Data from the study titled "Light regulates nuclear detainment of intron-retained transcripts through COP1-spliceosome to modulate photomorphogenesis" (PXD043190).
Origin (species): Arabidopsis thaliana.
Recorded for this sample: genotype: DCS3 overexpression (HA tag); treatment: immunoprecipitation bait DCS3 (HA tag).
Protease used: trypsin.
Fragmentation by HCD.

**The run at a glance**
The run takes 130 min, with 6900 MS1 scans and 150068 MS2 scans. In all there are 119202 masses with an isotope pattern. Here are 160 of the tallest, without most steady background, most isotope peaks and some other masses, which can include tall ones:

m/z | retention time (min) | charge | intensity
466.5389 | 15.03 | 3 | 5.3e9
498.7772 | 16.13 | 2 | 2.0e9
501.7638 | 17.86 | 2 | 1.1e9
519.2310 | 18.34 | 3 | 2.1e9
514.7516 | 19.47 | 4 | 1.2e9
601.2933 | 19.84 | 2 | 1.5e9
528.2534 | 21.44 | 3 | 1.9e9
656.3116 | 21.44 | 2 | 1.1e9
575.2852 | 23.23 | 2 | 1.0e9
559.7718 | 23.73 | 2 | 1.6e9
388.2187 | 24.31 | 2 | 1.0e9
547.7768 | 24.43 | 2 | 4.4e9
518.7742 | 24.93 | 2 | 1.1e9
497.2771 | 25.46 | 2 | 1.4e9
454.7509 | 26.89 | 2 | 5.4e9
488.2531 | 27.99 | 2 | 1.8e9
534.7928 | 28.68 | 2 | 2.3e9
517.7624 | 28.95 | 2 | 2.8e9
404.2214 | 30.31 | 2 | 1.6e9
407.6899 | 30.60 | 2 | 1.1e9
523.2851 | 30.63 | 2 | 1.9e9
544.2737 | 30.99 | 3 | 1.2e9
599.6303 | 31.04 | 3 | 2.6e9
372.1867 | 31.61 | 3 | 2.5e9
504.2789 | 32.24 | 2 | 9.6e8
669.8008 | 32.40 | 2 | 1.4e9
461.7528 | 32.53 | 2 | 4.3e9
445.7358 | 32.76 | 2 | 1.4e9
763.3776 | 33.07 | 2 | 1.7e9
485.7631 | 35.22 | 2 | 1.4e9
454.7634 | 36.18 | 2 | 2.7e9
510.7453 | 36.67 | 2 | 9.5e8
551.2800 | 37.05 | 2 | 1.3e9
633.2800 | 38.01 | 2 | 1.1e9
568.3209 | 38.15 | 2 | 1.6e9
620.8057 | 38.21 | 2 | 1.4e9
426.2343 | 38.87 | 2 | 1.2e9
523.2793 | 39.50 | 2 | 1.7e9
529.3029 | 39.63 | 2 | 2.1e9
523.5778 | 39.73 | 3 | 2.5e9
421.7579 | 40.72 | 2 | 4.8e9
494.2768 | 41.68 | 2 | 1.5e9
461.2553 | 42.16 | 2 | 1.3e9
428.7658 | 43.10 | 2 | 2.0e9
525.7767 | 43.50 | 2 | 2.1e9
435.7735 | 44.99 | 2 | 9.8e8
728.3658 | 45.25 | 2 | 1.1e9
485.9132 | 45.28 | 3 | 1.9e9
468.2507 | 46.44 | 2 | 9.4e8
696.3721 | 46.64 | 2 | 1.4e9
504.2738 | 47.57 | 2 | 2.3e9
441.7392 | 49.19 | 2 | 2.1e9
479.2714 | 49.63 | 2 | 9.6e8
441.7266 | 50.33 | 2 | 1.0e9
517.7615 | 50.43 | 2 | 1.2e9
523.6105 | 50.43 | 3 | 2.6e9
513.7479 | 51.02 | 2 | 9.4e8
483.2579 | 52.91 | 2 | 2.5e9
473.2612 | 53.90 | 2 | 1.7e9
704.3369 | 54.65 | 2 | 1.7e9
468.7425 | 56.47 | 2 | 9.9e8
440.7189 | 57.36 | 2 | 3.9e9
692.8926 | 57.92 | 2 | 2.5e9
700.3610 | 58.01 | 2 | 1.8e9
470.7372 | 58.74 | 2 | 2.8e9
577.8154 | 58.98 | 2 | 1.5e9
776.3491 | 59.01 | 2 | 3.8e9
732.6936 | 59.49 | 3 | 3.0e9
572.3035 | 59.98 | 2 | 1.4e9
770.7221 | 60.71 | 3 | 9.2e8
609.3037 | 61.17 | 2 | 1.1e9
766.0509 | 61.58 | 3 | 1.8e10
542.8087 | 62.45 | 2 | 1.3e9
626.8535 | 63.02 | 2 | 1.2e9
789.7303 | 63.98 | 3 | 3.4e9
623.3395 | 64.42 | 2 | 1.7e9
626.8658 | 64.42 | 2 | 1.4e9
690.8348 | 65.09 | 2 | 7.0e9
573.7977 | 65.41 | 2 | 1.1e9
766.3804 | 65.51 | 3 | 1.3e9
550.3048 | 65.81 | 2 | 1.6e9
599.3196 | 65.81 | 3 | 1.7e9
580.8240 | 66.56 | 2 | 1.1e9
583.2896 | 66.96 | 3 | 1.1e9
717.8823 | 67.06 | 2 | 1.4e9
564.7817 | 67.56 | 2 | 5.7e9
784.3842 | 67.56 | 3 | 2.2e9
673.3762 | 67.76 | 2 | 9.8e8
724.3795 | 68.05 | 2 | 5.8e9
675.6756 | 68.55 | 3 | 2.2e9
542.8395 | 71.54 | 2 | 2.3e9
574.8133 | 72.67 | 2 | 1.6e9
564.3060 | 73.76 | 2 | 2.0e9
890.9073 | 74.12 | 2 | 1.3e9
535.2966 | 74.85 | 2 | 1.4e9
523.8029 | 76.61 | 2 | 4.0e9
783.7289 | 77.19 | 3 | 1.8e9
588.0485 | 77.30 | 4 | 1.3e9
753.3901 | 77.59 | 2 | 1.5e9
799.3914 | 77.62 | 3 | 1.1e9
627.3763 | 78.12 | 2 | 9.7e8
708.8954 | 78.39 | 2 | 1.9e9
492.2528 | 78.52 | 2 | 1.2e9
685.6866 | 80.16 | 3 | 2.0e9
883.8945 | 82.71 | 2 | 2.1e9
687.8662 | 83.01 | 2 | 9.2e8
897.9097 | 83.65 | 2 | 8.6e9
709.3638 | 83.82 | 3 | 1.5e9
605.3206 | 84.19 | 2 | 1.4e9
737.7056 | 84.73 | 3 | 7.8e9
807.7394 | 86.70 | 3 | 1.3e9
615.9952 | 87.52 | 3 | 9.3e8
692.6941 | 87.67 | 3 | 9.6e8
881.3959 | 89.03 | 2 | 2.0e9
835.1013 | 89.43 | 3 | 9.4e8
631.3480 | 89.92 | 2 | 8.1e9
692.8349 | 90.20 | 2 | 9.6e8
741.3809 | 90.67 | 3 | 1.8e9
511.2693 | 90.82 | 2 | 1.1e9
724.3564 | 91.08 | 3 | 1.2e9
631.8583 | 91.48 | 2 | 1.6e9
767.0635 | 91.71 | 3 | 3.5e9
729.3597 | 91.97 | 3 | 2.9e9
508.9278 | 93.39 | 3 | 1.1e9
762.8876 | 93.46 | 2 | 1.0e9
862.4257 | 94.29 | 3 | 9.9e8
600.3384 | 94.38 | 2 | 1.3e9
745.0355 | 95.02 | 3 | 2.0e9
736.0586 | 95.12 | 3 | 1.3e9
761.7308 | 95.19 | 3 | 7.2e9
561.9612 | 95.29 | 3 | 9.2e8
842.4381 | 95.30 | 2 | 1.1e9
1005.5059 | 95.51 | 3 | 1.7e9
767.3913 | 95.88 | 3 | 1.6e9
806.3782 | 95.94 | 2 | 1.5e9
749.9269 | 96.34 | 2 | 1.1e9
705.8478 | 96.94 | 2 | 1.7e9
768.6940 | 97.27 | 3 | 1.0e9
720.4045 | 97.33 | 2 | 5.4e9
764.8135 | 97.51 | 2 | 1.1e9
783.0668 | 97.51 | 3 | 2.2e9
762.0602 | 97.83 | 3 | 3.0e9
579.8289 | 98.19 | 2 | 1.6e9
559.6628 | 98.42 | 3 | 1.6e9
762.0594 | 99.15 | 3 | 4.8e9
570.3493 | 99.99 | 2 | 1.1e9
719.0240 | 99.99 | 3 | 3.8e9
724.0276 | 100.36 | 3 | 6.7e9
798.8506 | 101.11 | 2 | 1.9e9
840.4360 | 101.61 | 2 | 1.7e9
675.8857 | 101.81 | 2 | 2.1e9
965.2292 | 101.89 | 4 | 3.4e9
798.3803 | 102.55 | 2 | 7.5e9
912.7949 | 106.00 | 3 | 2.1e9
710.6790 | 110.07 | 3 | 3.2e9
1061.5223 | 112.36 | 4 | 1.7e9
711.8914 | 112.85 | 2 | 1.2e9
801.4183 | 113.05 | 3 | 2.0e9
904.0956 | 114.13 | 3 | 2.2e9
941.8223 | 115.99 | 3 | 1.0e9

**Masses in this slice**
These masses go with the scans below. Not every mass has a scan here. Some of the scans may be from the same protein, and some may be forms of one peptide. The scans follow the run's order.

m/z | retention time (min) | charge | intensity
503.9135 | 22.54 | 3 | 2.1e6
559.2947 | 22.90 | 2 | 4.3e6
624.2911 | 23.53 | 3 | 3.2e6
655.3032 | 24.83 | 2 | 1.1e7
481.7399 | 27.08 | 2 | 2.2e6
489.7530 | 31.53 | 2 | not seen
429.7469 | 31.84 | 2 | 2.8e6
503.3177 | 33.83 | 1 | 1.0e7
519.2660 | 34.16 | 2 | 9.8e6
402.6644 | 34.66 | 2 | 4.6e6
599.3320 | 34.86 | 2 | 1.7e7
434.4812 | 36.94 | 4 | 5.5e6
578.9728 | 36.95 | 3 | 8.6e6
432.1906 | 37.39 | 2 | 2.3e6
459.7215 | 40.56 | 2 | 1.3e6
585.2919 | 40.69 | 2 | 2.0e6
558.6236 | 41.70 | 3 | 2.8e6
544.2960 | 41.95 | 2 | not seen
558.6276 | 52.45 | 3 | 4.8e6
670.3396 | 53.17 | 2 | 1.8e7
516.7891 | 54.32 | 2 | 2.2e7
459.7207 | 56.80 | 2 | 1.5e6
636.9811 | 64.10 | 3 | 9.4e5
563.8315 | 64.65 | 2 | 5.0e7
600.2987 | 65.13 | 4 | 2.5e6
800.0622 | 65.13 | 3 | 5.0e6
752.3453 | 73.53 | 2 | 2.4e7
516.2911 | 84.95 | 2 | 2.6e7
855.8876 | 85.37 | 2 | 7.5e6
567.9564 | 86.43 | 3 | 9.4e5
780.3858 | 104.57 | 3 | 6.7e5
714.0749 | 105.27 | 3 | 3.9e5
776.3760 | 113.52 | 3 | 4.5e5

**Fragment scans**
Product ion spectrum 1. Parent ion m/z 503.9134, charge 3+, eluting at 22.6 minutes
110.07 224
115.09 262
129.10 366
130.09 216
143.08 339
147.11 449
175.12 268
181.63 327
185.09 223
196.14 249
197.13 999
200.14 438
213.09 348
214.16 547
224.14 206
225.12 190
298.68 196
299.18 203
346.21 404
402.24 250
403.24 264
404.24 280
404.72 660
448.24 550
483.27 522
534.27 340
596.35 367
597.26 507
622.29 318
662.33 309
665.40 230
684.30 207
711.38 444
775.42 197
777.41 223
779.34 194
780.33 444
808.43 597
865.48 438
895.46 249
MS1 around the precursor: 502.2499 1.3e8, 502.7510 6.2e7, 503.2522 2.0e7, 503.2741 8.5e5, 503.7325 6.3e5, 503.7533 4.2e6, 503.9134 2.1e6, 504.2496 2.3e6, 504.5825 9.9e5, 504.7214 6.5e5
Interpreted peaks:
y(7)++ 404.72
y(7) 808.43
y(8)++ 448.24
a(2) 214.16
y(4) 483.27
b(6)-H2O 597.26
y(1) 147.11
y(6) 711.38
y(3) 346.21
y(5) 596.35
y(1)-H2O 129.10
internal PD 213.09
internal PDIHA 534.27
internal PDIHAQ 662.33
y(8) 895.46
imm(H) 110.07
internal SP 185.09
y(1)-NH3 130.09
b(7)-H2O 684.30
b(2)-H2O 224.14
y(5)++ 298.68
b(2)-NH3 225.12
Possible sequences:
#1 QLSNGDSPDIHAQK - confident
Source protein: At5g13560 (At5g13560, Q8GY46)

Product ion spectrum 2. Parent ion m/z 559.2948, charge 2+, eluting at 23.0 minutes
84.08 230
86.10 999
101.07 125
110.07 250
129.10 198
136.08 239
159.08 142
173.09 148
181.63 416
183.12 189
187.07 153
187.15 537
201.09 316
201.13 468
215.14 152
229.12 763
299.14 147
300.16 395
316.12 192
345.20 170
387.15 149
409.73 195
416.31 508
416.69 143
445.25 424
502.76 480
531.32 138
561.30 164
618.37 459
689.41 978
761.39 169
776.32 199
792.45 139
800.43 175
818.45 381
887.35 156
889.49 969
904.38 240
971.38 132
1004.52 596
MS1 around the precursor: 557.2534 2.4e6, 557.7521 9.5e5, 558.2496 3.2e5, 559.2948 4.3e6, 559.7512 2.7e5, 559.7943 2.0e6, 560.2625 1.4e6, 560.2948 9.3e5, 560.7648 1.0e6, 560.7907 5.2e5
Interpreted peaks:
imm(L/I) 86.10
y(6) 689.41
y(8) 889.49
b(2) 229.12
y(9) 1004.52
y(3) 416.31
y(9)++ 502.76
a(2) 201.13
y(5) 618.37
y(8)++ 445.25
b(3) 300.16
y(7) 818.45
internal AE 201.09
imm(K-NH3) 84.08
y(1)-H2O 129.10
y(7)++ 409.73
internal DAE 316.12
y(6)++ 345.20
internal DA 187.07
internal DAEA 387.15
internal AE-CO 173.09
internal AS 159.08
Possible sequences:
#1 IDAEASDLRK - confident
Source protein: At5g13560 (At5g13560, Q8GY46)

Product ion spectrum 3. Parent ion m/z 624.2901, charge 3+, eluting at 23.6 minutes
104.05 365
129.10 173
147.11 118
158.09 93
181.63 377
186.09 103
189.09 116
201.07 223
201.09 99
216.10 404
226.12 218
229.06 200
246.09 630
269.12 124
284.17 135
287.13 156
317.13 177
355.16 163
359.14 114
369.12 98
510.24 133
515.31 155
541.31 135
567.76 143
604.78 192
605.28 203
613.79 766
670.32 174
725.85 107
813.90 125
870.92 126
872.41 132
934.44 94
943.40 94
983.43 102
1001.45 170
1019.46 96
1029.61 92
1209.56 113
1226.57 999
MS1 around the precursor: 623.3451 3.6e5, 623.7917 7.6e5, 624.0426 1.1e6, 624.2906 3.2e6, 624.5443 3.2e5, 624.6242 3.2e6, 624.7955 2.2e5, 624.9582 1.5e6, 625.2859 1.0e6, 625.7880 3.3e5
Interpreted peaks:
y(10) 1226.57
y(10)++ 613.79
b(2) 246.09
internal SQ 216.10
imm(M) 104.05
internal PQ 226.12
y(10)-H2O++ 13C 605.28
b(2)-NH3 229.06
y(10)-H2O++ 604.78
b(3) 317.13
y(11)++ 670.32
y(1)-H2O 129.10
y(8) 1001.45
internal PQE 355.16
internal ASQ 287.13
y(4) 541.31
y(2) 284.17
y(7) 872.41
internal ASQ-H2O 269.12
y(1) 147.11
y(12)-NH3++ 725.85
internal NA 186.09
internal NA-CO 158.09
Possible sequences:
#1 MNASQIPQESEDKEHK - confident
Source protein: At5g13560 (At5g13560, Q8GY46)

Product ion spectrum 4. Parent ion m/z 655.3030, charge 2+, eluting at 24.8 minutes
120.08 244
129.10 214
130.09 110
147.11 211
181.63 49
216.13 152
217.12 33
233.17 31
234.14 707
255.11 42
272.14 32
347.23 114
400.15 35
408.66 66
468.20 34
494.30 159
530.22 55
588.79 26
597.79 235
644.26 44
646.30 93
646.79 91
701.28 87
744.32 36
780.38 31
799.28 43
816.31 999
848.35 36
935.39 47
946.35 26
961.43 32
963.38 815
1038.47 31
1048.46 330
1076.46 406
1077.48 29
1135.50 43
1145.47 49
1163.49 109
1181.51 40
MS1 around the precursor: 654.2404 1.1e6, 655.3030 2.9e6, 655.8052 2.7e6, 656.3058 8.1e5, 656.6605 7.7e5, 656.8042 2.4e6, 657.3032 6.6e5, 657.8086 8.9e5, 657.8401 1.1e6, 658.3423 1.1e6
Interpreted peaks:
b(7) 816.31
b(8) 963.38
y(2) 234.14
b(9) 1076.46
a(9) 1048.46
imm(F) 120.08
y(10)++ 597.79
y(1)-H2O 129.10
y(1) 147.11
y(4) 494.30
y(2)-H2O 216.13
y(3) 347.23
y(1)-NH3 130.09
b(10) 1163.49
precursor-H2O++ 646.30
precursor-NH3++ 646.79
b(6) 701.28
b(7)++ 408.66
b(4) 530.22
b(10)-H2O 1145.47
a(8) 935.39
b(5) 644.26
a(10) 1135.50
b(7)-NH3 799.28
b(2)-NH3 255.11
b(7)-NH3++ 400.15
y(2)-NH3 217.12
b(2) 272.14
y(7) 780.38
y(9) 1038.47
y(10)-H2O++ 588.79
b(8)-NH3 946.35
Possible sequences:
#1 DREENGDFISK - confident
Source protein: NF-kappa-B inhibitor-like protein (MWD9.13, F4K9U7)

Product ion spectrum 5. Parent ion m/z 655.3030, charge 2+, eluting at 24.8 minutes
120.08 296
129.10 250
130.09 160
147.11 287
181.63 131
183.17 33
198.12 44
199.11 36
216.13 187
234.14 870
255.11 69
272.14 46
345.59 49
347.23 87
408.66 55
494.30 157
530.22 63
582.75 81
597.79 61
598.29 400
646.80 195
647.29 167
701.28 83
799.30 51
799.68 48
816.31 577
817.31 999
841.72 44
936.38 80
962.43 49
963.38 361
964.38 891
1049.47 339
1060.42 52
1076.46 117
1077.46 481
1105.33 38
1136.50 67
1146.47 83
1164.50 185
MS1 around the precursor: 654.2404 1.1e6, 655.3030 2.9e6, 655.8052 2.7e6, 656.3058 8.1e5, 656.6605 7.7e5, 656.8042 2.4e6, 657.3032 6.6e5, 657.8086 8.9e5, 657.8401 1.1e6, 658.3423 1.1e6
The same precursor as scan 4 and at about the same time. Recurring here: that scan's b(7)++, b(8), b(9), y(1), y(2), y(3), y(4) and y(10)++.
Interpreted peaks:
y(2) 234.14
b(7) 816.31
b(8) 963.38
imm(F) 120.08
y(1) 147.11
y(1)-H2O 129.10
y(2)-H2O 216.13
y(1)-NH3 130.09
y(4) 494.30
b(9) 1076.46
y(3) 347.23
b(6) 701.28
b(10)-NH3 1146.47
b(2)-NH3 255.11
b(4) 530.22
y(10)++ 597.79
b(7)++ 408.66
b(2) 272.14
Possible sequences:
#1 DREENGDFISK - confident
Source protein: NF-kappa-B inhibitor-like protein (MWD9.13, F4K9U7)

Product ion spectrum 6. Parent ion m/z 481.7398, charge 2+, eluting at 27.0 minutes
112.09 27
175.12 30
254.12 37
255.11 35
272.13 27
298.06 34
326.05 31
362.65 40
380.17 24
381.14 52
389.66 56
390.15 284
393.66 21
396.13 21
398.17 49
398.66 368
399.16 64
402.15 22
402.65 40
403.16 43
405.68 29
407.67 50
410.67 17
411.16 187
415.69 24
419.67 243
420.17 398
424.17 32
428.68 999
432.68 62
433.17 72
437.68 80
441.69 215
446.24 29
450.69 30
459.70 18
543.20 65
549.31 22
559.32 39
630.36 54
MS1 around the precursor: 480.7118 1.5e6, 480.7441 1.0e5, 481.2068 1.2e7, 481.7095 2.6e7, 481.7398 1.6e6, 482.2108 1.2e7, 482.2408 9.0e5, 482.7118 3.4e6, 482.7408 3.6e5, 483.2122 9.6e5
Interpreted peaks:
y(6) 630.36
y(5) 559.32
y(1) 175.12
y(4) 446.24
imm(R-NH3) 112.09
Possible sequences:
#1 GSGMALSSPR - leaning
Source protein: NF-kappa-B inhibitor-like protein (MWD9.13, F4K9U7), if the peptide is right

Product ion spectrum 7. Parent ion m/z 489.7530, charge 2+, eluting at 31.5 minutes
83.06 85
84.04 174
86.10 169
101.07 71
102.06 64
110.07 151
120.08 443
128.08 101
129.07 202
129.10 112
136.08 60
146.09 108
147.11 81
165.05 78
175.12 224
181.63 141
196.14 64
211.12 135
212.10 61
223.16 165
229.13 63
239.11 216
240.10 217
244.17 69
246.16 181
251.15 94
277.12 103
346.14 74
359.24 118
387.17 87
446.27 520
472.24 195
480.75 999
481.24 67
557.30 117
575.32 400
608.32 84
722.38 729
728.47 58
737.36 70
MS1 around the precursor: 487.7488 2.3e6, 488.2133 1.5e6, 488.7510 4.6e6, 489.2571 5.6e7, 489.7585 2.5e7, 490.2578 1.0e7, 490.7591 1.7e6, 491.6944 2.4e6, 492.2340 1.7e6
Interpreted peaks:
precursor-H2O++ 480.75
y(6) 722.38
y(4) 446.27
imm(F) 120.08
y(5) 575.32
y(1) 175.12
b(2)-NH3 240.10
b(2)-H2O 239.11
y(2) 246.16
imm(E-H2O) 84.04
imm(L/I) 86.10
y(3) 359.24
y(5)-H2O 557.30
internal FE 277.12
b(3)-NH3 387.17
a(1) 101.07
precursor-NH3++ 481.24
imm(E) 102.06
a(2) 229.13
Possible sequences:
#1 QQFESIAR - confident
Source protein: At5g13560 (At5g13560, Q8GY46)

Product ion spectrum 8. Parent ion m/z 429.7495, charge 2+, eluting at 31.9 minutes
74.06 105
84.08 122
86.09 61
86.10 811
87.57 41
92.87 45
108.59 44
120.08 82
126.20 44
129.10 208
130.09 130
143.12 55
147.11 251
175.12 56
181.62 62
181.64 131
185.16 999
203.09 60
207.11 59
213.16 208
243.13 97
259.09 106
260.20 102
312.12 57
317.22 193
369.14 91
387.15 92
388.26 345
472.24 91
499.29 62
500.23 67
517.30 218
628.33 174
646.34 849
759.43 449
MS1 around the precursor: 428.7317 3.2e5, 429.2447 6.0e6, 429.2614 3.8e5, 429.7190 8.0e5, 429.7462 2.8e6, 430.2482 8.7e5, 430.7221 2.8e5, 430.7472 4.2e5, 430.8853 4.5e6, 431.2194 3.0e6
Interpreted peaks:
a(2) 185.16
y(6) 646.34
imm(L/I) 86.10
y(7) 759.43
y(4) 388.26
y(1) 147.11
y(5) 517.30
y(1)-H2O 129.10
b(2) 213.16
y(3) 317.22
y(6)-H2O 628.33
y(1)-NH3 130.09
imm(K-NH3) 84.08
internal EE 259.09
y(2) 260.20
internal LE 243.13
internal EEAG 387.15
y(5)-H2O 499.29
Possible sequences:
#1 VLEEAGLK - confident
Source protein: 6-phosphogluconate dehydrogenase, decarboxylating 3, chloroplastic (PGD3, Q9FFR3)

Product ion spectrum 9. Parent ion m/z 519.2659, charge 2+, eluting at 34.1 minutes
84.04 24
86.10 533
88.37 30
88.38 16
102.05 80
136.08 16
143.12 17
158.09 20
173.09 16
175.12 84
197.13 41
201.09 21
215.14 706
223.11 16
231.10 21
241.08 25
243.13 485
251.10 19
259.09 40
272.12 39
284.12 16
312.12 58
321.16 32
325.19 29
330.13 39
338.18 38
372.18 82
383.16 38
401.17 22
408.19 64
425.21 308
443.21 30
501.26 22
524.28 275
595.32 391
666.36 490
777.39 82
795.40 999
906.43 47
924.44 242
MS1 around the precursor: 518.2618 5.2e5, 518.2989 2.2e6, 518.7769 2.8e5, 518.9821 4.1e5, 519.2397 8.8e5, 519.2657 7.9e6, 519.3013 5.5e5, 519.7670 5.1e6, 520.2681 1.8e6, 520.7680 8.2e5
Interpreted peaks:
y(7) 795.40
a(2) 215.14
imm(L/I) 86.10
y(6) 666.36
b(2) 243.13
y(5) 595.32
y(3) 425.21
y(4) 524.28
y(8) 924.44
y(1) 175.12
b(3) 372.18
y(7)-H2O 777.39
imm(E) 102.05
y(3)-NH3 408.19
internal EEA-H2O 312.12
y(8)-H2O 906.43
internal EE 259.09
internal EAA 272.12
internal EEA 330.13
y(2) 338.18
y(2)-NH3 321.16
b(4) 443.21
internal EE-H2O 241.08
imm(E-H2O) 84.04
internal EEAA 401.17
internal EE-CO 231.10
internal EA 201.09
y(1)-NH3 158.09
internal SY 251.10
imm(Y) 136.08
internal SY-CO 223.11
internal EA-CO 173.09
Possible sequences:
#1 LEEAAVSYR - confident
Source protein: At5g13560 (At5g13560, Q8GY46)

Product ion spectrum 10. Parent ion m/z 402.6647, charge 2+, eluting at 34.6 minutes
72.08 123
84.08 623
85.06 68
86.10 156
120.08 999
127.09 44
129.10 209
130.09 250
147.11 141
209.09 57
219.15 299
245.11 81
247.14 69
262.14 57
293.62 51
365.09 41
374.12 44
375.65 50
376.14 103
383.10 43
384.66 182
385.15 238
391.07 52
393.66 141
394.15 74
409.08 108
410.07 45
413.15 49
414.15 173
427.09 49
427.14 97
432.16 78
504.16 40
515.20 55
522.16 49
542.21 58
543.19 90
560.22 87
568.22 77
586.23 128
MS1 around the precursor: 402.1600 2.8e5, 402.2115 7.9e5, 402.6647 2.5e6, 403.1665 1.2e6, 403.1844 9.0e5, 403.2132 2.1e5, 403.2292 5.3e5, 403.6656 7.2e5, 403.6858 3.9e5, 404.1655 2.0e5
Interpreted peaks: no ion series assigned
Possible sequences: not identified

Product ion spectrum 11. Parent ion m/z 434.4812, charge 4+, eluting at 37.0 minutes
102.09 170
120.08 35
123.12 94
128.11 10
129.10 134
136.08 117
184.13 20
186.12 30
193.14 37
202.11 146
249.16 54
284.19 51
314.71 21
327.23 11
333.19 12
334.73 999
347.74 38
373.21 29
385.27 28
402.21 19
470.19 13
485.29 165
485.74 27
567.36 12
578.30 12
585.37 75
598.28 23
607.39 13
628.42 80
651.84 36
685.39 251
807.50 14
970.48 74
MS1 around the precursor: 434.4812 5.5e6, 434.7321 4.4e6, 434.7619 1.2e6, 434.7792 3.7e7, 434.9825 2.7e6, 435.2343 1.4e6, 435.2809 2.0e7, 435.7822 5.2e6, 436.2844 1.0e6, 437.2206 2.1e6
Interpreted peaks:
y(1)-H2O 129.10
imm(Y) 136.08
y(8) 970.48
a(2) 249.16
y(11)++ 651.84
imm(F) 120.08
y(3) 373.21
y(8)++ 485.74
y(10)++ 578.30
Possible sequences:
#1 YIGVFGKPENEKPEK - fairly confident
Source protein: SOUL heme-binding family protein (SOUL-1, F4IRX7)

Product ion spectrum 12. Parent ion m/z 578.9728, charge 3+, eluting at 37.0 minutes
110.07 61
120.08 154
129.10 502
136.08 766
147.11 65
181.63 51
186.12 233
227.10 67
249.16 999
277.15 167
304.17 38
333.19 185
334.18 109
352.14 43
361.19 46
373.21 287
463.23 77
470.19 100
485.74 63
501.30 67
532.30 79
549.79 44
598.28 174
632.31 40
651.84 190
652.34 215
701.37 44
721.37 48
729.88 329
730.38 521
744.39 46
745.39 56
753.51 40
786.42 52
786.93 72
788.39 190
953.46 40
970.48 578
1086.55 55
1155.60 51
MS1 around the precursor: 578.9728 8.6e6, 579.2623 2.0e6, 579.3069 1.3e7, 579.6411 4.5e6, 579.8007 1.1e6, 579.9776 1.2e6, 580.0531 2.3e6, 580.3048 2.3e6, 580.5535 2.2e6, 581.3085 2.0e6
The same neutral mass as scan 11, at another charge and at about the same time. Recurring here: scan 11's y(3), y(8), y(8)++ and y(11)++.
Interpreted peaks:
a(2) 249.16
imm(Y) 136.08
y(8) 970.48
b(13)++ 730.38
y(1)-H2O 129.10
y(13)++ 729.88
y(3) 373.21
internal GK 186.12
y(11)++ 13C 652.34
y(11)++ 651.84
internal FGK 333.19
internal PENEK 598.28
b(2) 277.15
imm(F) 120.08
b(3) 334.18
internal PENE 470.19
y(14)++ 13C 786.93
y(4) 501.30
internal PE 227.10
y(1) 147.11
y(8)++ 485.74
y(14)++ 786.42
y(10) 1155.60
b(13)-H2O++ 721.37
internal GVFG 361.19
y(6) 744.39
y(9)++ 549.79
y(12)++ 701.37
y(8)-NH3 953.46
internal GVF 304.17
Possible sequences:
#1 YIGVFGKPENEKPEK - confident
Source protein: SOUL heme-binding family protein (SOUL-1, F4IRX7)

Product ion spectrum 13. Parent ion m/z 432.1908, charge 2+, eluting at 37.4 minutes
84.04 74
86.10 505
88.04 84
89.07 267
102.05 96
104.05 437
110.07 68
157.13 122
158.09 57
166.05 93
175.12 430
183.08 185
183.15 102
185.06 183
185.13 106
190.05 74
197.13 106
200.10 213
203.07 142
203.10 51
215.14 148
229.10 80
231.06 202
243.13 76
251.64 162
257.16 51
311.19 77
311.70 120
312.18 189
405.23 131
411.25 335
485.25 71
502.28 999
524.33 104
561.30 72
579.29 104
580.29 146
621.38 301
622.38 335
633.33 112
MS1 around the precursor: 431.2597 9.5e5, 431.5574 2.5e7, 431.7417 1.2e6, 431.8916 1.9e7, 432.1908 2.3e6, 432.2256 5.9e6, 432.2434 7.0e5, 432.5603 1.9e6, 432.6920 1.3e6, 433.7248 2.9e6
Interpreted peaks:
y(4) 502.28
imm(M) 104.05
y(1) 175.12
b(2) 231.06
y(4)++ 251.64
a(2) 203.07
y(3) 405.23
y(5) 633.33
a(1) 88.04
internal MP 229.10
y(4)-NH3++ 243.13
y(4)-NH3 485.25
y(1)-NH3 158.09
y(2)-NH3 257.16
Possible sequences:
#1 DDMPMVR - fairly confident
Source protein: Serine/threonine-protein phosphatase 2A 65 kDa regulatory subunit A beta isoform (PP2AA2, Q38950) (or a close relative)

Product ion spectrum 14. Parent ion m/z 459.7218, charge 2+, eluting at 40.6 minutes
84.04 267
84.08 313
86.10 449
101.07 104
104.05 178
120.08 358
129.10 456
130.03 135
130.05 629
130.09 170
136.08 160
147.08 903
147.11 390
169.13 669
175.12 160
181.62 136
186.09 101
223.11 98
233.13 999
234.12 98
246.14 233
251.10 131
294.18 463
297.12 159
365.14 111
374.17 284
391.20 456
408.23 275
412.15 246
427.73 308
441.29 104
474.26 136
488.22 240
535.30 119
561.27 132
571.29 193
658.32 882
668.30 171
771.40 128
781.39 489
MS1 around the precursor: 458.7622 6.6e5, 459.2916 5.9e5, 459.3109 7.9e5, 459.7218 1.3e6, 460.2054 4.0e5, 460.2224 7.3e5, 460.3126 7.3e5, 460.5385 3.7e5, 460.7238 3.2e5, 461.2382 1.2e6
Interpreted peaks:
a(2) 233.13
y(5) 658.32
y(2) 294.18
y(3)-NH3 391.20
y(1)-H2O 129.10
imm(L/I) 86.10
y(1) 147.11
imm(F) 120.08
imm(K-NH3) 84.08
precursor-CH4SO++ 427.73
y(3) 408.23
y(4) 571.29
imm(M) 104.05
y(1)-NH3 130.09
imm(Y) 136.08
b(5)-CH4SO 561.27
internal SY 251.10
y(6) 771.40
internal SYN 365.14
internal SY-CO 223.11
Possible sequences:
#1 M(ox)ISYNFK - confident
Source protein: Cytochrome P450 71B7 (CYP71B7, Q96514)

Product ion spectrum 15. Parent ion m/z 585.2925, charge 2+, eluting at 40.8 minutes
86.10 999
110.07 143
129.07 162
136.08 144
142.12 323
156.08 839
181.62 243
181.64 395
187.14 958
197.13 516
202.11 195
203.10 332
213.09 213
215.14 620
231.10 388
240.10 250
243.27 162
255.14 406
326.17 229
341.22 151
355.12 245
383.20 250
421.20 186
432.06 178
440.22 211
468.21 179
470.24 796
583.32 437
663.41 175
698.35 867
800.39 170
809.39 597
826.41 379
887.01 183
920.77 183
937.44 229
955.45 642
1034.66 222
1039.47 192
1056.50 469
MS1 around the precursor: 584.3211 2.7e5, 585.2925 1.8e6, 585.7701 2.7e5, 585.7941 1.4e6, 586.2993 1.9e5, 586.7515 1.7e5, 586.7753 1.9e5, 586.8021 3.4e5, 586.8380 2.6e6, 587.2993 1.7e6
Interpreted peaks:
imm(L/I) 86.10
a(2) 187.14
y(6) 698.35
y(1) 156.08
y(4) 470.24
y(8) 955.45
b(2) 215.14
y(7)-NH3 809.39
b(2)-H2O 197.13
y(9) 1056.50
y(5) 583.32
y(2) 255.14
internal TE 231.10
y(7) 826.41
internal TE-CO 203.10
y(3) 383.20
b(3)-H2O 326.17
y(8)-H2O 937.44
internal TE-H2O 213.09
y(9)-NH3 1039.47
imm(H) 110.07
Possible sequences:
#1 ITEQDLSQVH - confident
Source protein: Cytochrome P450 71B7 (CYP71B7, Q96514)

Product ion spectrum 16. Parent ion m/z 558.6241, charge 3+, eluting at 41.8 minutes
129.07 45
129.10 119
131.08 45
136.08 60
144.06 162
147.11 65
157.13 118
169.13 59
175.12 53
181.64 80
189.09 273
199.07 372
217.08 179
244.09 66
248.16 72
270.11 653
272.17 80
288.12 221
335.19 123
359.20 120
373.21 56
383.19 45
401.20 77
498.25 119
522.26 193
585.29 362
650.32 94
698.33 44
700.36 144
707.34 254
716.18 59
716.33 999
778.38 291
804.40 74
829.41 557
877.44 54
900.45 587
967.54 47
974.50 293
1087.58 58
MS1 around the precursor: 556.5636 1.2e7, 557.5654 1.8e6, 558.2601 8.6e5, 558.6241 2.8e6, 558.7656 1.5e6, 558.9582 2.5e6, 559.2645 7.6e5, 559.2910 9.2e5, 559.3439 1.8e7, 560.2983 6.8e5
Interpreted peaks:
y(9) 974.50
y(7) 778.38
y(6) 707.34
y(4) 522.26
b(7) 700.36
y(3) 359.20
y(5) 650.32
y(2) 272.17
imm(Y) 136.08
y(10) 1087.58
y(8) 877.44
y(1) 175.12
a(2) 131.08
Possible sequences:
#1 ASNEGKLPVAGQYSPR - confident
Source protein: 6-phosphogluconate dehydrogenase, decarboxylating 3, chloroplastic (PGD3, Q9FFR3)

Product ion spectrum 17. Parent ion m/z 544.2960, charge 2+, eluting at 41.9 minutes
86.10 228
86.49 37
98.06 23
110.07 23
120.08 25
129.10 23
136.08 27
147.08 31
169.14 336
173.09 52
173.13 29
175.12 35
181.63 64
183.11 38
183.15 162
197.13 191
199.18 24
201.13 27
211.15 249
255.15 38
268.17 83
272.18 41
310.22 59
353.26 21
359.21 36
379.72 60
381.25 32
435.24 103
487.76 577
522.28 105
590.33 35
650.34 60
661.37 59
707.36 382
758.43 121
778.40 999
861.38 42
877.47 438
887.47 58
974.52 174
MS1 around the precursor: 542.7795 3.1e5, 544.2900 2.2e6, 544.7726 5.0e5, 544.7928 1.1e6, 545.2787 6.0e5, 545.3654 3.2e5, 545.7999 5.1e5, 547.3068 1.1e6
Compared with scan 16, the neutral mass is about 586.27 Da lighter. The peaks in common include scan 16's y(1), y(2), y(3), y(4), y(6), y(7) and y(9).
Interpreted peaks:
y(7) 778.40
y(9)++ 487.76
y(8) 877.47
y(6) 707.36
internal PV-CO 169.14
b(2) 211.15
imm(L/I) 86.10
internal PV 197.13
y(9) 974.52
a(2) 183.15
y(4) 522.28
internal PVA 268.17
y(5) 650.34
b(3) 310.22
y(2) 272.18
y(2)-NH3 255.15
y(3) 359.21
y(1) 175.12
b(4) 381.25
imm(Y) 136.08
a(4) 353.26
Possible sequences:
#1 LPVAGQYSPR - confident
Source protein: 6-phosphogluconate dehydrogenase, decarboxylating 3, chloroplastic (PGD3, Q9FFR3)

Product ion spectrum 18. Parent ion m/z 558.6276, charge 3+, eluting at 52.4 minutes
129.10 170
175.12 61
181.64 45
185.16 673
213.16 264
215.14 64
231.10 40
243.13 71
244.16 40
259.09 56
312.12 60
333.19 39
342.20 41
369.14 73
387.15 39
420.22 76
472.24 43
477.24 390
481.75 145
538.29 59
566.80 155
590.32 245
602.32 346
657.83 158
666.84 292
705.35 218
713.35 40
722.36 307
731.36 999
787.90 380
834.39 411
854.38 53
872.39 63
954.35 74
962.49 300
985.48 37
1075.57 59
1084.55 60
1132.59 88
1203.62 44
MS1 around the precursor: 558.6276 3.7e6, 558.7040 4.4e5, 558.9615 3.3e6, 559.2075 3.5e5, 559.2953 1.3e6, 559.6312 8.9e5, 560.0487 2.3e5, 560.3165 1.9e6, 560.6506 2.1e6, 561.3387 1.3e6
Against scan 8, this peptide measures about 815.38 Da heavier. The peaks in common include scan 8's b(2). Moved by the same mass: scan 8's y(1) to 962.49 (y(9) here), y(2) to 1075.57 (y(10) here), y(3) to 1132.59 (y(11) here), y(4) to 1203.62 (y(12) here).
Interpreted peaks:
y(14)++ 731.36
a(2) 185.16
y(8) 834.39
y(5) 477.24
y(15)++ 787.90
y(12)++ 602.32
y(14)-H2O++ 722.36
y(9) 962.49
y(13)++ 666.84
b(2) 213.16
y(6) 590.32
y(7) 705.35
y(13)-H2O++ 657.83
y(11)++ 566.80
y(9)++ 481.75
y(11) 1132.59
y(4) 420.22
internal LE 243.13
internal LE-CO 215.14
y(1) 175.12
b(10) 1084.55
y(10) 1075.57
y(10)++ 538.29
internal EE 259.09
y(12) 1203.62
b(3) 342.20
internal EE-CO 231.10
y(3) 333.19
internal EEAG 387.15
Possible sequences:
#1 VLEEAGLKEDIGSASR - confident
Source protein: 6-phosphogluconate dehydrogenase, decarboxylating 3, chloroplastic (PGD3, Q9FFR3)

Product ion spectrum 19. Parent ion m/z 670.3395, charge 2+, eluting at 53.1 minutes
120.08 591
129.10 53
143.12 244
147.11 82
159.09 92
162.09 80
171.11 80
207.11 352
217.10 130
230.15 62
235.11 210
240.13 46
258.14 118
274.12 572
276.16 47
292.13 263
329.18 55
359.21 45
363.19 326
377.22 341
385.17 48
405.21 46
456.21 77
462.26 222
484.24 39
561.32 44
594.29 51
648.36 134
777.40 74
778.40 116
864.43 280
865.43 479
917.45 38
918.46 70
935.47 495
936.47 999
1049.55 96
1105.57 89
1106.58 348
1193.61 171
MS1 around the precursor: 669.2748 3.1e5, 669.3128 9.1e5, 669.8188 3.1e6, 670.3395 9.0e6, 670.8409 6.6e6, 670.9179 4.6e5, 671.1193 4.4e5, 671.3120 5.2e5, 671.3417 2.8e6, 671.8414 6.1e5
Interpreted peaks:
imm(F) 120.08
b(3)-H2O 274.12
y(9) 935.47
a(2) 207.11
a(4) 377.22
y(3) 363.19
y(8) 864.43
b(3) 292.13
internal GI-CO 143.12
y(4) 462.26
b(2) 235.11
y(6) 648.36
b(2)-H2O 217.10
y(2)-H2O 258.14
y(11) 1105.57
y(1) 147.11
internal GI 171.11
y(7) 777.40
internal SGIA 329.18
y(1)-H2O 129.10
y(2) 276.16
b(4) 405.21
y(5) 561.32
y(9)-H2O 917.45
Possible sequences:
#1 FSGIASESVVSEK - confident
Source protein: SOUL heme-binding family protein (SOUL-1, F4IRX7)

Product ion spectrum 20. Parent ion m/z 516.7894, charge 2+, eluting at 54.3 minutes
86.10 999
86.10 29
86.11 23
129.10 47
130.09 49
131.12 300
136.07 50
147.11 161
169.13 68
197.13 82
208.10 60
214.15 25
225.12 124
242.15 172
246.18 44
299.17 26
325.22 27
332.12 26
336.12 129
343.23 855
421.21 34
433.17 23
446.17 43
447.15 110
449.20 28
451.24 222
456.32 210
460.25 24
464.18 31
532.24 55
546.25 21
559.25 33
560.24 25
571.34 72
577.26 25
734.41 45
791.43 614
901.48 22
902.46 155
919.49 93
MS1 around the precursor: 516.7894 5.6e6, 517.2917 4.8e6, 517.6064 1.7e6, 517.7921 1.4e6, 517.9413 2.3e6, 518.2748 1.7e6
Interpreted peaks:
imm(L/I) 86.10
y(3) 343.23
y(7) 791.43
y(8)-H2O++ 451.24
y(4) 456.32
b(2) 242.15
y(1) 147.11
y(8)-NH3 902.46
internal GYD 336.12
b(2)-NH3 225.12
y(8) 919.49
internal PV 197.13
y(5) 571.34
internal PV-CO 169.13
imm(Y) 136.07
y(1)-NH3 130.09
y(1)-H2O 129.10
y(6) 734.41
y(2) 246.18
b(5)-H2O 559.25
internal QGYD 464.18
internal GYDI 449.20
y(3)-H2O 325.22
b(3) 299.17
b(5) 577.26
a(2) 214.15
b(5)-NH3 560.24
y(8)++ 460.25
y(8)-H2O 901.48
Possible sequences:
#1 IQGYDIPVK - confident
Source protein: Cytochrome P450 71B7 (CYP71B7, Q96514)

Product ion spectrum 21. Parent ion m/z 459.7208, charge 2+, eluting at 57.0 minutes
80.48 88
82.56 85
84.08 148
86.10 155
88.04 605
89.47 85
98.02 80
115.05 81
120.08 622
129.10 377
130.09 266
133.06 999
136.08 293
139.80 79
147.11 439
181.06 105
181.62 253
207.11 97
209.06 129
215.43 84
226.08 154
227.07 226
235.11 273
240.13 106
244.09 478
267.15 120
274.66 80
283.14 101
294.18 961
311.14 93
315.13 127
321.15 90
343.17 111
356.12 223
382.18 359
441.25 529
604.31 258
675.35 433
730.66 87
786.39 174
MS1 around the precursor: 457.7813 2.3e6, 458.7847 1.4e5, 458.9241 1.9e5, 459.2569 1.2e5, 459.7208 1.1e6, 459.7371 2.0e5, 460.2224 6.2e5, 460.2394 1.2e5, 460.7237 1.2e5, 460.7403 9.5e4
Interpreted peaks:
y(2) 294.18
imm(F) 120.08
a(1) 88.04
y(3) 441.25
b(2) 244.09
y(1) 147.11
y(5) 675.35
y(1)-H2O 129.10
internal AYF 382.18
imm(Y) 136.08
internal AY 235.11
y(1)-NH3 130.09
y(4) 604.31
b(2)-NH3 227.07
y(6)-NH3 786.39
b(2)-H2O 226.08
imm(K-NH3) 84.08
b(3) 315.13
internal YF-CO 283.14
internal AY-CO 207.11
internal YF 311.14
Possible sequences:
#1 DQAYFFK - confident
Source protein: Peroxidase 42 (PER42, Q9SB81)

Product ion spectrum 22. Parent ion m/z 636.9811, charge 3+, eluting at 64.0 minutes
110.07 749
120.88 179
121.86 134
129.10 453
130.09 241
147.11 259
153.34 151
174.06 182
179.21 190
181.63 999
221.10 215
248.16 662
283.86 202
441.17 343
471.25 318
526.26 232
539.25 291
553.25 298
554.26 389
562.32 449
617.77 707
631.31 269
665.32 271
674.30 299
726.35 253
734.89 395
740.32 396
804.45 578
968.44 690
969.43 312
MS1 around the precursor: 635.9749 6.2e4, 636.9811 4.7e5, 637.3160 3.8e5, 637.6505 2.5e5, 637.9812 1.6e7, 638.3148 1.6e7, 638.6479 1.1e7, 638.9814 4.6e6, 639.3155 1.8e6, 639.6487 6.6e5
Interpreted peaks:
imm(H) 110.07
b(11)++ 617.77
b(9) 968.44
y(2) 248.16
y(7) 804.45
y(1)-H2O 129.10
y(5) 562.32
b(7) 740.32
y(13)++ 734.89
b(5) 554.26
b(4) 441.17
y(8)++ 471.25
b(12)++ 674.30
b(10)++ 553.25
precursor-NH3+++ 631.31
y(1) 147.11
y(1)-NH3 130.09
a(5) 526.26
Possible sequences:
#1 SSEHLADLDHEISQVTK - confident
Source protein: LEC14B homolog (T4I9.10, Q9ZT99)

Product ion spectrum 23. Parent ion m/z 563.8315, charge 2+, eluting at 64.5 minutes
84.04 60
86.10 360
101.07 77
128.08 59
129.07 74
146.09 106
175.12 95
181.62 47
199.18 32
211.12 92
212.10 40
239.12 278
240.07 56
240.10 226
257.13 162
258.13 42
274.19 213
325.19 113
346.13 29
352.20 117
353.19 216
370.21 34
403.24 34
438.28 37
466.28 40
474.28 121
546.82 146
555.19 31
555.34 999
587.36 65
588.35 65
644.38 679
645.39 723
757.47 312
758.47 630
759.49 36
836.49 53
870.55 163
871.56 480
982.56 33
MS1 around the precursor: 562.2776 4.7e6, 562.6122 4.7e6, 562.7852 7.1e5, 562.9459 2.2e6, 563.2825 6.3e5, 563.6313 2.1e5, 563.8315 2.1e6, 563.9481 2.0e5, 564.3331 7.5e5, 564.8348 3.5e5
Interpreted peaks: no ion series assigned
Possible sequences: none found

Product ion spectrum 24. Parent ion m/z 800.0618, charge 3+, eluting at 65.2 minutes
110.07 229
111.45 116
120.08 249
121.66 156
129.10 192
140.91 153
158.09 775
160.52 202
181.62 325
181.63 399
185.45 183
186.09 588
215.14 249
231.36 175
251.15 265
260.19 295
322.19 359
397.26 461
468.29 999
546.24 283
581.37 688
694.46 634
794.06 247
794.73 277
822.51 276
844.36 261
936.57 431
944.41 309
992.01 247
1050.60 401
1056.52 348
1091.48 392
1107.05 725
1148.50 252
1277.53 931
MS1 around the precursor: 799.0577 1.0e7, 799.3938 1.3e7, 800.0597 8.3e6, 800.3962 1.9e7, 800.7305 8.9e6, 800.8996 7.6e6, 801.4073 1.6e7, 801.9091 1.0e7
Interpreted peaks:
y(4) 468.29
b(11) 1277.53
a(2) 158.09
y(19)++ 1107.05
y(5) 581.37
y(6) 694.46
b(2) 186.09
y(3) 397.26
y(8) 936.57
y(9) 1050.60
b(9) 1091.48
internal IAH 322.19
y(18)++ 1056.52
b(8) 944.41
y(2) 260.19
b(9)++ 546.24
y(7) 822.51
internal HL 251.15
b(15)-NH3++ 844.36
b(10) 1148.50
imm(F) 120.08
precursor-H2O+++ 794.06
y(17)++ 992.01
imm(H) 110.07
y(1)-H2O 129.10
Possible sequences:
#1 NATEERDQFGEANNQIIAHLK - confident
Source protein: At5g13560 (At5g13560, Q8GY46)

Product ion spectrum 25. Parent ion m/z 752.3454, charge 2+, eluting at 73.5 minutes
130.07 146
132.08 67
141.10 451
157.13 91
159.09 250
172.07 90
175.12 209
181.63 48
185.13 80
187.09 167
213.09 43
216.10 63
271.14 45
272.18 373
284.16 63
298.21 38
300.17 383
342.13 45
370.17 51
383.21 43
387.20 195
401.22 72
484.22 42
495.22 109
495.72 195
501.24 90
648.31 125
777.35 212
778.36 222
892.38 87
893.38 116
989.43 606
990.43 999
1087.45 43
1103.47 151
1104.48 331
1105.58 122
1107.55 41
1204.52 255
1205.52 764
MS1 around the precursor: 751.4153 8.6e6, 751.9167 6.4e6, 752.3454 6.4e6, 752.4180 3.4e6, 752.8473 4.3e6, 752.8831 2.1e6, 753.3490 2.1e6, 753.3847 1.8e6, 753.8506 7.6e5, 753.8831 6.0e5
Interpreted peaks:
y(8) 989.43
b(2) 300.17
a(2) 272.18
y(10) 1204.52
imm(W) 159.09
y(6) 777.35
y(1) 175.12
y(3) 387.20
y(9) 1103.47
y(5) 648.31
y(8)++ 495.22
y(4) 501.24
y(7) 892.38
b(3) 401.22
internal TN 216.10
y(3)-NH3 370.17
internal PDE 342.13
b(3)-H2O 383.21
internal PD 213.09
y(4)-NH3 484.22
Possible sequences:
#1 LWTNPDEFNPDR - confident
Source protein: Cytochrome P450 71B7 (CYP71B7, Q96514) (or a close relative)

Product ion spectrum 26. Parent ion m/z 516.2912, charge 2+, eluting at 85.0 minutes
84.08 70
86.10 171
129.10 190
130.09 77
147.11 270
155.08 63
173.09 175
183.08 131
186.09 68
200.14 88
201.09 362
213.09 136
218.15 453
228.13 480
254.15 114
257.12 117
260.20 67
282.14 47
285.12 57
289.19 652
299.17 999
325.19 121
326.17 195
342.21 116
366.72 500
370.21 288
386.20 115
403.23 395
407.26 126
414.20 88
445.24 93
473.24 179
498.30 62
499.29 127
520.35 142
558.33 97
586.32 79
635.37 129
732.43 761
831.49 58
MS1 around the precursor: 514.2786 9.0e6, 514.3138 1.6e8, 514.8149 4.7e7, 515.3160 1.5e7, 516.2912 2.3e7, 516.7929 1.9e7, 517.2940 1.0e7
Interpreted peaks:
y(6) 732.43
y(6)++ 366.72
b(2) 201.09
y(1) 147.11
internal PDI 326.17
y(1)-H2O 129.10
internal PDIF 473.24
a(2) 173.09
imm(L/I) 86.10
y(4) 520.35
b(2)-H2O 183.08
y(5) 635.37
y(3) 407.26
internal PDIFL 586.32
y(1)-NH3 130.09
imm(K-NH3) 84.08
y(2) 260.20
y(7) 831.49
b(3)-H2O 282.14
Possible sequences:
#1 EAVPDIFLK - confident
Source protein: NF-kappa-B inhibitor-like protein (MWD9.13, F4K9U7)

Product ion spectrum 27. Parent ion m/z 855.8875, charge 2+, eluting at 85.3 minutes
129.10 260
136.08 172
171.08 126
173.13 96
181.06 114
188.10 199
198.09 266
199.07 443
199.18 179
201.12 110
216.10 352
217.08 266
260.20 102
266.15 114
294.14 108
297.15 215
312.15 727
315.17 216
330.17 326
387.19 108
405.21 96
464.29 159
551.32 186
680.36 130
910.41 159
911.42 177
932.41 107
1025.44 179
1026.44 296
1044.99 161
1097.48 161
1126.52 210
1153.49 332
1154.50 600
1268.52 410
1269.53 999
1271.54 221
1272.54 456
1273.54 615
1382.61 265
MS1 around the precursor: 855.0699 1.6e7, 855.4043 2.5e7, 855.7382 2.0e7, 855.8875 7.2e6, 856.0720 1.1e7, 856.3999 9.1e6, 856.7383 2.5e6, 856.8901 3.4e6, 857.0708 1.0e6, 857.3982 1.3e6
Interpreted peaks:
b(3)-H2O 312.15
b(2)-H2O 199.07
y(12) 1268.52
y(11) 1153.49
b(3) 330.17
b(2) 217.08
y(1)-H2O 129.10
y(5) 551.32
y(9) 1025.44
y(8) 13C 911.42
y(4) 464.29
y(8) 910.41
y(6) 680.36
y(2) 260.20
internal SGFL 405.21
Possible sequences:
#1 ESLIDGADDDESGFLK - confident
Source protein: NF-kappa-B inhibitor-like protein (MWD9.13, F4K9U7)

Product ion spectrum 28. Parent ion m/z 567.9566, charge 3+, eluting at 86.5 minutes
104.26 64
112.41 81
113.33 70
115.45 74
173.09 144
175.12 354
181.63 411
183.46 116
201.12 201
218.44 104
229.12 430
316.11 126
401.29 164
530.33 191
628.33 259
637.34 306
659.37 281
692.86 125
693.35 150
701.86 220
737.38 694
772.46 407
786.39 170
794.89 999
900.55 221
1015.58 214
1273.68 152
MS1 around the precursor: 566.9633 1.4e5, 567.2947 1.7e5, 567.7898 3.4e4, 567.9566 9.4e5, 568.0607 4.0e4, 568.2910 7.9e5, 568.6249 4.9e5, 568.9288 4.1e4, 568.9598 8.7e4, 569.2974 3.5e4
Interpreted peaks:
y(13)++ 794.89
y(12)++ 737.38
b(2) 229.12
y(6) 772.46
y(1) 175.12
y(10)++ 637.34
y(5) 659.37
y(10)-H2O++ 628.33
y(7) 900.55
y(11)++ 701.86
y(8) 1015.58
a(2) 201.12
y(4) 530.33
y(3) 401.29
y(11)-H2O++ 13C 693.35
internal DAE 316.11
y(11)-H2O++ 692.86
Possible sequences:
#1 IDAEEEDKLEEILR - confident
Source protein: Red chlorophyll catabolite reductase, chloroplastic (RCCR, Q8LDU4)

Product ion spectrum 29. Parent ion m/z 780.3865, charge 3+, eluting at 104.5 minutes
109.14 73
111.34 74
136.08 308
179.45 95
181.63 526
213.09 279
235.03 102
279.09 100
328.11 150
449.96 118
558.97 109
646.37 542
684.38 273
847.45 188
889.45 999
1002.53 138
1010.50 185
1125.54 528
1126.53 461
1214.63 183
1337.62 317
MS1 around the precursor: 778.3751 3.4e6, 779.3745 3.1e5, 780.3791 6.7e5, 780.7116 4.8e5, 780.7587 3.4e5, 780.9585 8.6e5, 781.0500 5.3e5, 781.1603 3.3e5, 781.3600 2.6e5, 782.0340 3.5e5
Interpreted peaks:
y(8) 889.45
y(5) 646.37
b(8) 1125.54
b(10) 1337.62
imm(Y) 136.08
internal DP 213.09
b(5) 684.38
b(6) 847.45
b(7) 1010.50
y(11) 1214.63
internal DPD 328.11
y(9) 1002.53
Possible sequences:
#1 REWVLYYDPDIGGEPLNFR - fairly confident
Source protein: At5g13560 (At5g13560, Q8GY46)

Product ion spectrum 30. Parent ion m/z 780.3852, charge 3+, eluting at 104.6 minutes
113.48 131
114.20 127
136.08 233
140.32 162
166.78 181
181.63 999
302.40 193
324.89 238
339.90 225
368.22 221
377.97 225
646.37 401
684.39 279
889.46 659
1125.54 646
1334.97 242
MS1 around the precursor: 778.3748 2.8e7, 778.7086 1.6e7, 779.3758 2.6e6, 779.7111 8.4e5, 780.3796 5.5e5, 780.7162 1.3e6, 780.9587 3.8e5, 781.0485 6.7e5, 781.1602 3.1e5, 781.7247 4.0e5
The same precursor as scan 29 and at about the same time. Shared peaks include that scan's b(5), b(8), y(5) and y(8).
Interpreted peaks:
y(8) 889.46
b(8) 1125.54
y(5) 646.37
b(5) 684.39
imm(Y) 136.08
Possible sequences:
#1 REWVLYYDPDIGGEPLNFR - tentative
Source protein: At5g13560 (At5g13560, Q8GY46), if the peptide is right

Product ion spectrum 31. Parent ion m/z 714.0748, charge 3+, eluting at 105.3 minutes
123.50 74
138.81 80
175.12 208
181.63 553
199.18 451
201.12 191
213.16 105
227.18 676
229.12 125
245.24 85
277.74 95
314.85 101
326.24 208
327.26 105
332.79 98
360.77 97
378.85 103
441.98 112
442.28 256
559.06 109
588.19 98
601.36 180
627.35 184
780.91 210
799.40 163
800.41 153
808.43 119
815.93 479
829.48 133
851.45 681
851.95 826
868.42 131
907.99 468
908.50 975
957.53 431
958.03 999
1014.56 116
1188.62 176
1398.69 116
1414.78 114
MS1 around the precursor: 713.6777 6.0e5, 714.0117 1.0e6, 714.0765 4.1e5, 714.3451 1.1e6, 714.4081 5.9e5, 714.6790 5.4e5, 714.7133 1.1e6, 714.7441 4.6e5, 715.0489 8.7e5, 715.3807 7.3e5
Interpreted peaks:
y(16)++ 13C 908.50
y(15)++ 13C 851.95
y(15)++ 851.45
b(2) 227.18
y(14)++ 815.93
y(16)++ 907.99
a(2) 199.18
y(17)++ 957.53
y(1) 175.12
b(3) 326.24
y(5) 601.36
y(10) 1188.62
y(7) 829.48
Possible sequences:
#1 ILVLAATNRPFDLDEAIIR - fairly confident
Source protein: hypothetical protein (AT9943_LOCUS22015, A0A7G2FFM4)

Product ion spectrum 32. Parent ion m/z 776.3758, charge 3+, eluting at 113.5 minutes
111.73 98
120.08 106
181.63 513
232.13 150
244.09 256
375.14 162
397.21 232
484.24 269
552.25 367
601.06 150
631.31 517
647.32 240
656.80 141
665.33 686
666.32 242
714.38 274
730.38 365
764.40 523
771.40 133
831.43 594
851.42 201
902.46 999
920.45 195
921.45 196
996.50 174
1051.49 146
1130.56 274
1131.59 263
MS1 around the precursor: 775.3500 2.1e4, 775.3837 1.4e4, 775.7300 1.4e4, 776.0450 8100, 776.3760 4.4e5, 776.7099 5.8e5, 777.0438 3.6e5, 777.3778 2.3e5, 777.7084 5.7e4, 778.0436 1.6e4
Interpreted peaks:
y(8) 902.46
b(6) 665.33
y(7) 831.43
b(7) 764.40
y(5) 631.31
b(5) 552.25
y(6) 730.38
y(10) 1130.56
y(4) 484.24
internal QD 244.09
b(6)-H2O 647.32
y(3) 397.21
b(8) 851.42
b(9)-H2O 13C 921.45
b(9)-H2O 920.45
internal MQD 375.14
b(10)-H2O 1051.49
b(12)++ 656.80
imm(F) 120.08
Possible sequences:
#1 EVHDAIVSSMQDLATVFSSYK - confident
Source protein: At5g13560 (At5g13560, Q8GY46)

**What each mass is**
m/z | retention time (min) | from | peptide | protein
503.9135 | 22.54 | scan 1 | QLSNGDSPDIHAQK | At5g13560 (Q8GY46)
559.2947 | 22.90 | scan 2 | IDAEASDLRK | At5g13560 (Q8GY46)
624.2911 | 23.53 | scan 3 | MNASQIPQESEDKEHK | At5g13560 (Q8GY46)
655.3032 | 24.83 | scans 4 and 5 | DREENGDFISK | MWD9.13
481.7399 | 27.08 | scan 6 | GSGMALSSPR (uncertain) | MWD9.13, if the peptide is right
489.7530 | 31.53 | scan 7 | QQFESIAR | At5g13560 (Q8GY46)
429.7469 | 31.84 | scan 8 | VLEEAGLK | PGD3
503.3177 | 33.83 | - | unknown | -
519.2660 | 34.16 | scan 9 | LEEAAVSYR | At5g13560 (Q8GY46)
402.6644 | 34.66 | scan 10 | unknown | -
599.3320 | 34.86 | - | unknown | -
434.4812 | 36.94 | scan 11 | YIGVFGKPENEKPEK | SOUL-1
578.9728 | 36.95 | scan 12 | YIGVFGKPENEKPEK | SOUL-1
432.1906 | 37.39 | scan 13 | DDMPMVR | PP2AA2 (or a close relative)
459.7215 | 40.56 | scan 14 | M(ox)ISYNFK | CYP71B7
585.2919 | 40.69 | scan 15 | ITEQDLSQVH | CYP71B7
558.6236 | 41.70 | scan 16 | ASNEGKLPVAGQYSPR | PGD3
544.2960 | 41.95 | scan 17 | LPVAGQYSPR | PGD3
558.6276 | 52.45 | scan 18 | VLEEAGLKEDIGSASR | PGD3
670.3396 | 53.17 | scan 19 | FSGIASESVVSEK | SOUL-1
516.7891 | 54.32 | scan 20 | IQGYDIPVK | CYP71B7
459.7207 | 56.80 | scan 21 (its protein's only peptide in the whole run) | DQAYFFK | PER42 (rests on one peptide)
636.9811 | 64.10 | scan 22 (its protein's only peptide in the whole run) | SSEHLADLDHEISQVTK | T4I9.10 (rests on one peptide)
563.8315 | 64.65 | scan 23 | unknown | -
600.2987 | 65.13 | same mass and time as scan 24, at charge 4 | NATEERDQFGEANNQIIAHLK | At5g13560 (Q8GY46)
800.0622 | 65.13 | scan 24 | NATEERDQFGEANNQIIAHLK | At5g13560 (Q8GY46)
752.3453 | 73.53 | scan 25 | LWTNPDEFNPDR | CYP71B7 (or a close relative)
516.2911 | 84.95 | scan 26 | EAVPDIFLK | MWD9.13
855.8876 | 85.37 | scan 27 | ESLIDGADDDESGFLK | MWD9.13
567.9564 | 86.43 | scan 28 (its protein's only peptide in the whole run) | IDAEEEDKLEEILR | RCCR (rests on one peptide)
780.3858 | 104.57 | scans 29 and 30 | REWVLYYDPDIGGEPLNFR | At5g13560 (Q8GY46)
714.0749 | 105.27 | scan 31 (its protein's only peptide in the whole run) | ILVLAATNRPFDLDEAIIR | hypothetical protein (A0A7G2FFM4) (rests on one peptide)
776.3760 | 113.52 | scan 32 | EVHDAIVSSMQDLATVFSSYK | At5g13560 (Q8GY46)

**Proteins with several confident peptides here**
- Scans 1, 2, 3, 7, 9, 24, 29 and 32: 8 peptides of At5g13560 (At5g13560, Q8GY46). These scans cover residues 65-73, 118-136, 178-198, 228-237, 242-257, 288-301, 385-405 and 569-576 of its 679 residues. Scan 30 may belong here too.
- Scans 4, 5, 26 and 27: 3 peptides of NF-kappa-B inhibitor-like protein (MWD9.13, F4K9U7). These scans cover residues 66-76, 109-124 and 223-231 of its 340 residues. Scan 6 may belong here too.
- Scans 8, 16, 17 and 18: 4 peptides of 6-phosphogluconate dehydrogenase, decarboxylating 3, chloroplastic (PGD3, Q9FFR3). These scans cover residues 49-64 and 308-323 of its 487 residues.
- Scans 11, 12 and 19: 2 peptides of SOUL heme-binding family protein (SOUL-1, F4IRX7). These scans cover residues 89-103 and 191-203 of its 246 residues.
- Scans 14, 15, 20 and 25: 4 peptides of Cytochrome P450 71B7 (CYP71B7, Q96514). These scans cover residues 107-113, 347-356, 386-394 and 410-421 of its 504 residues. 1 of the peptides could also come from a close relative.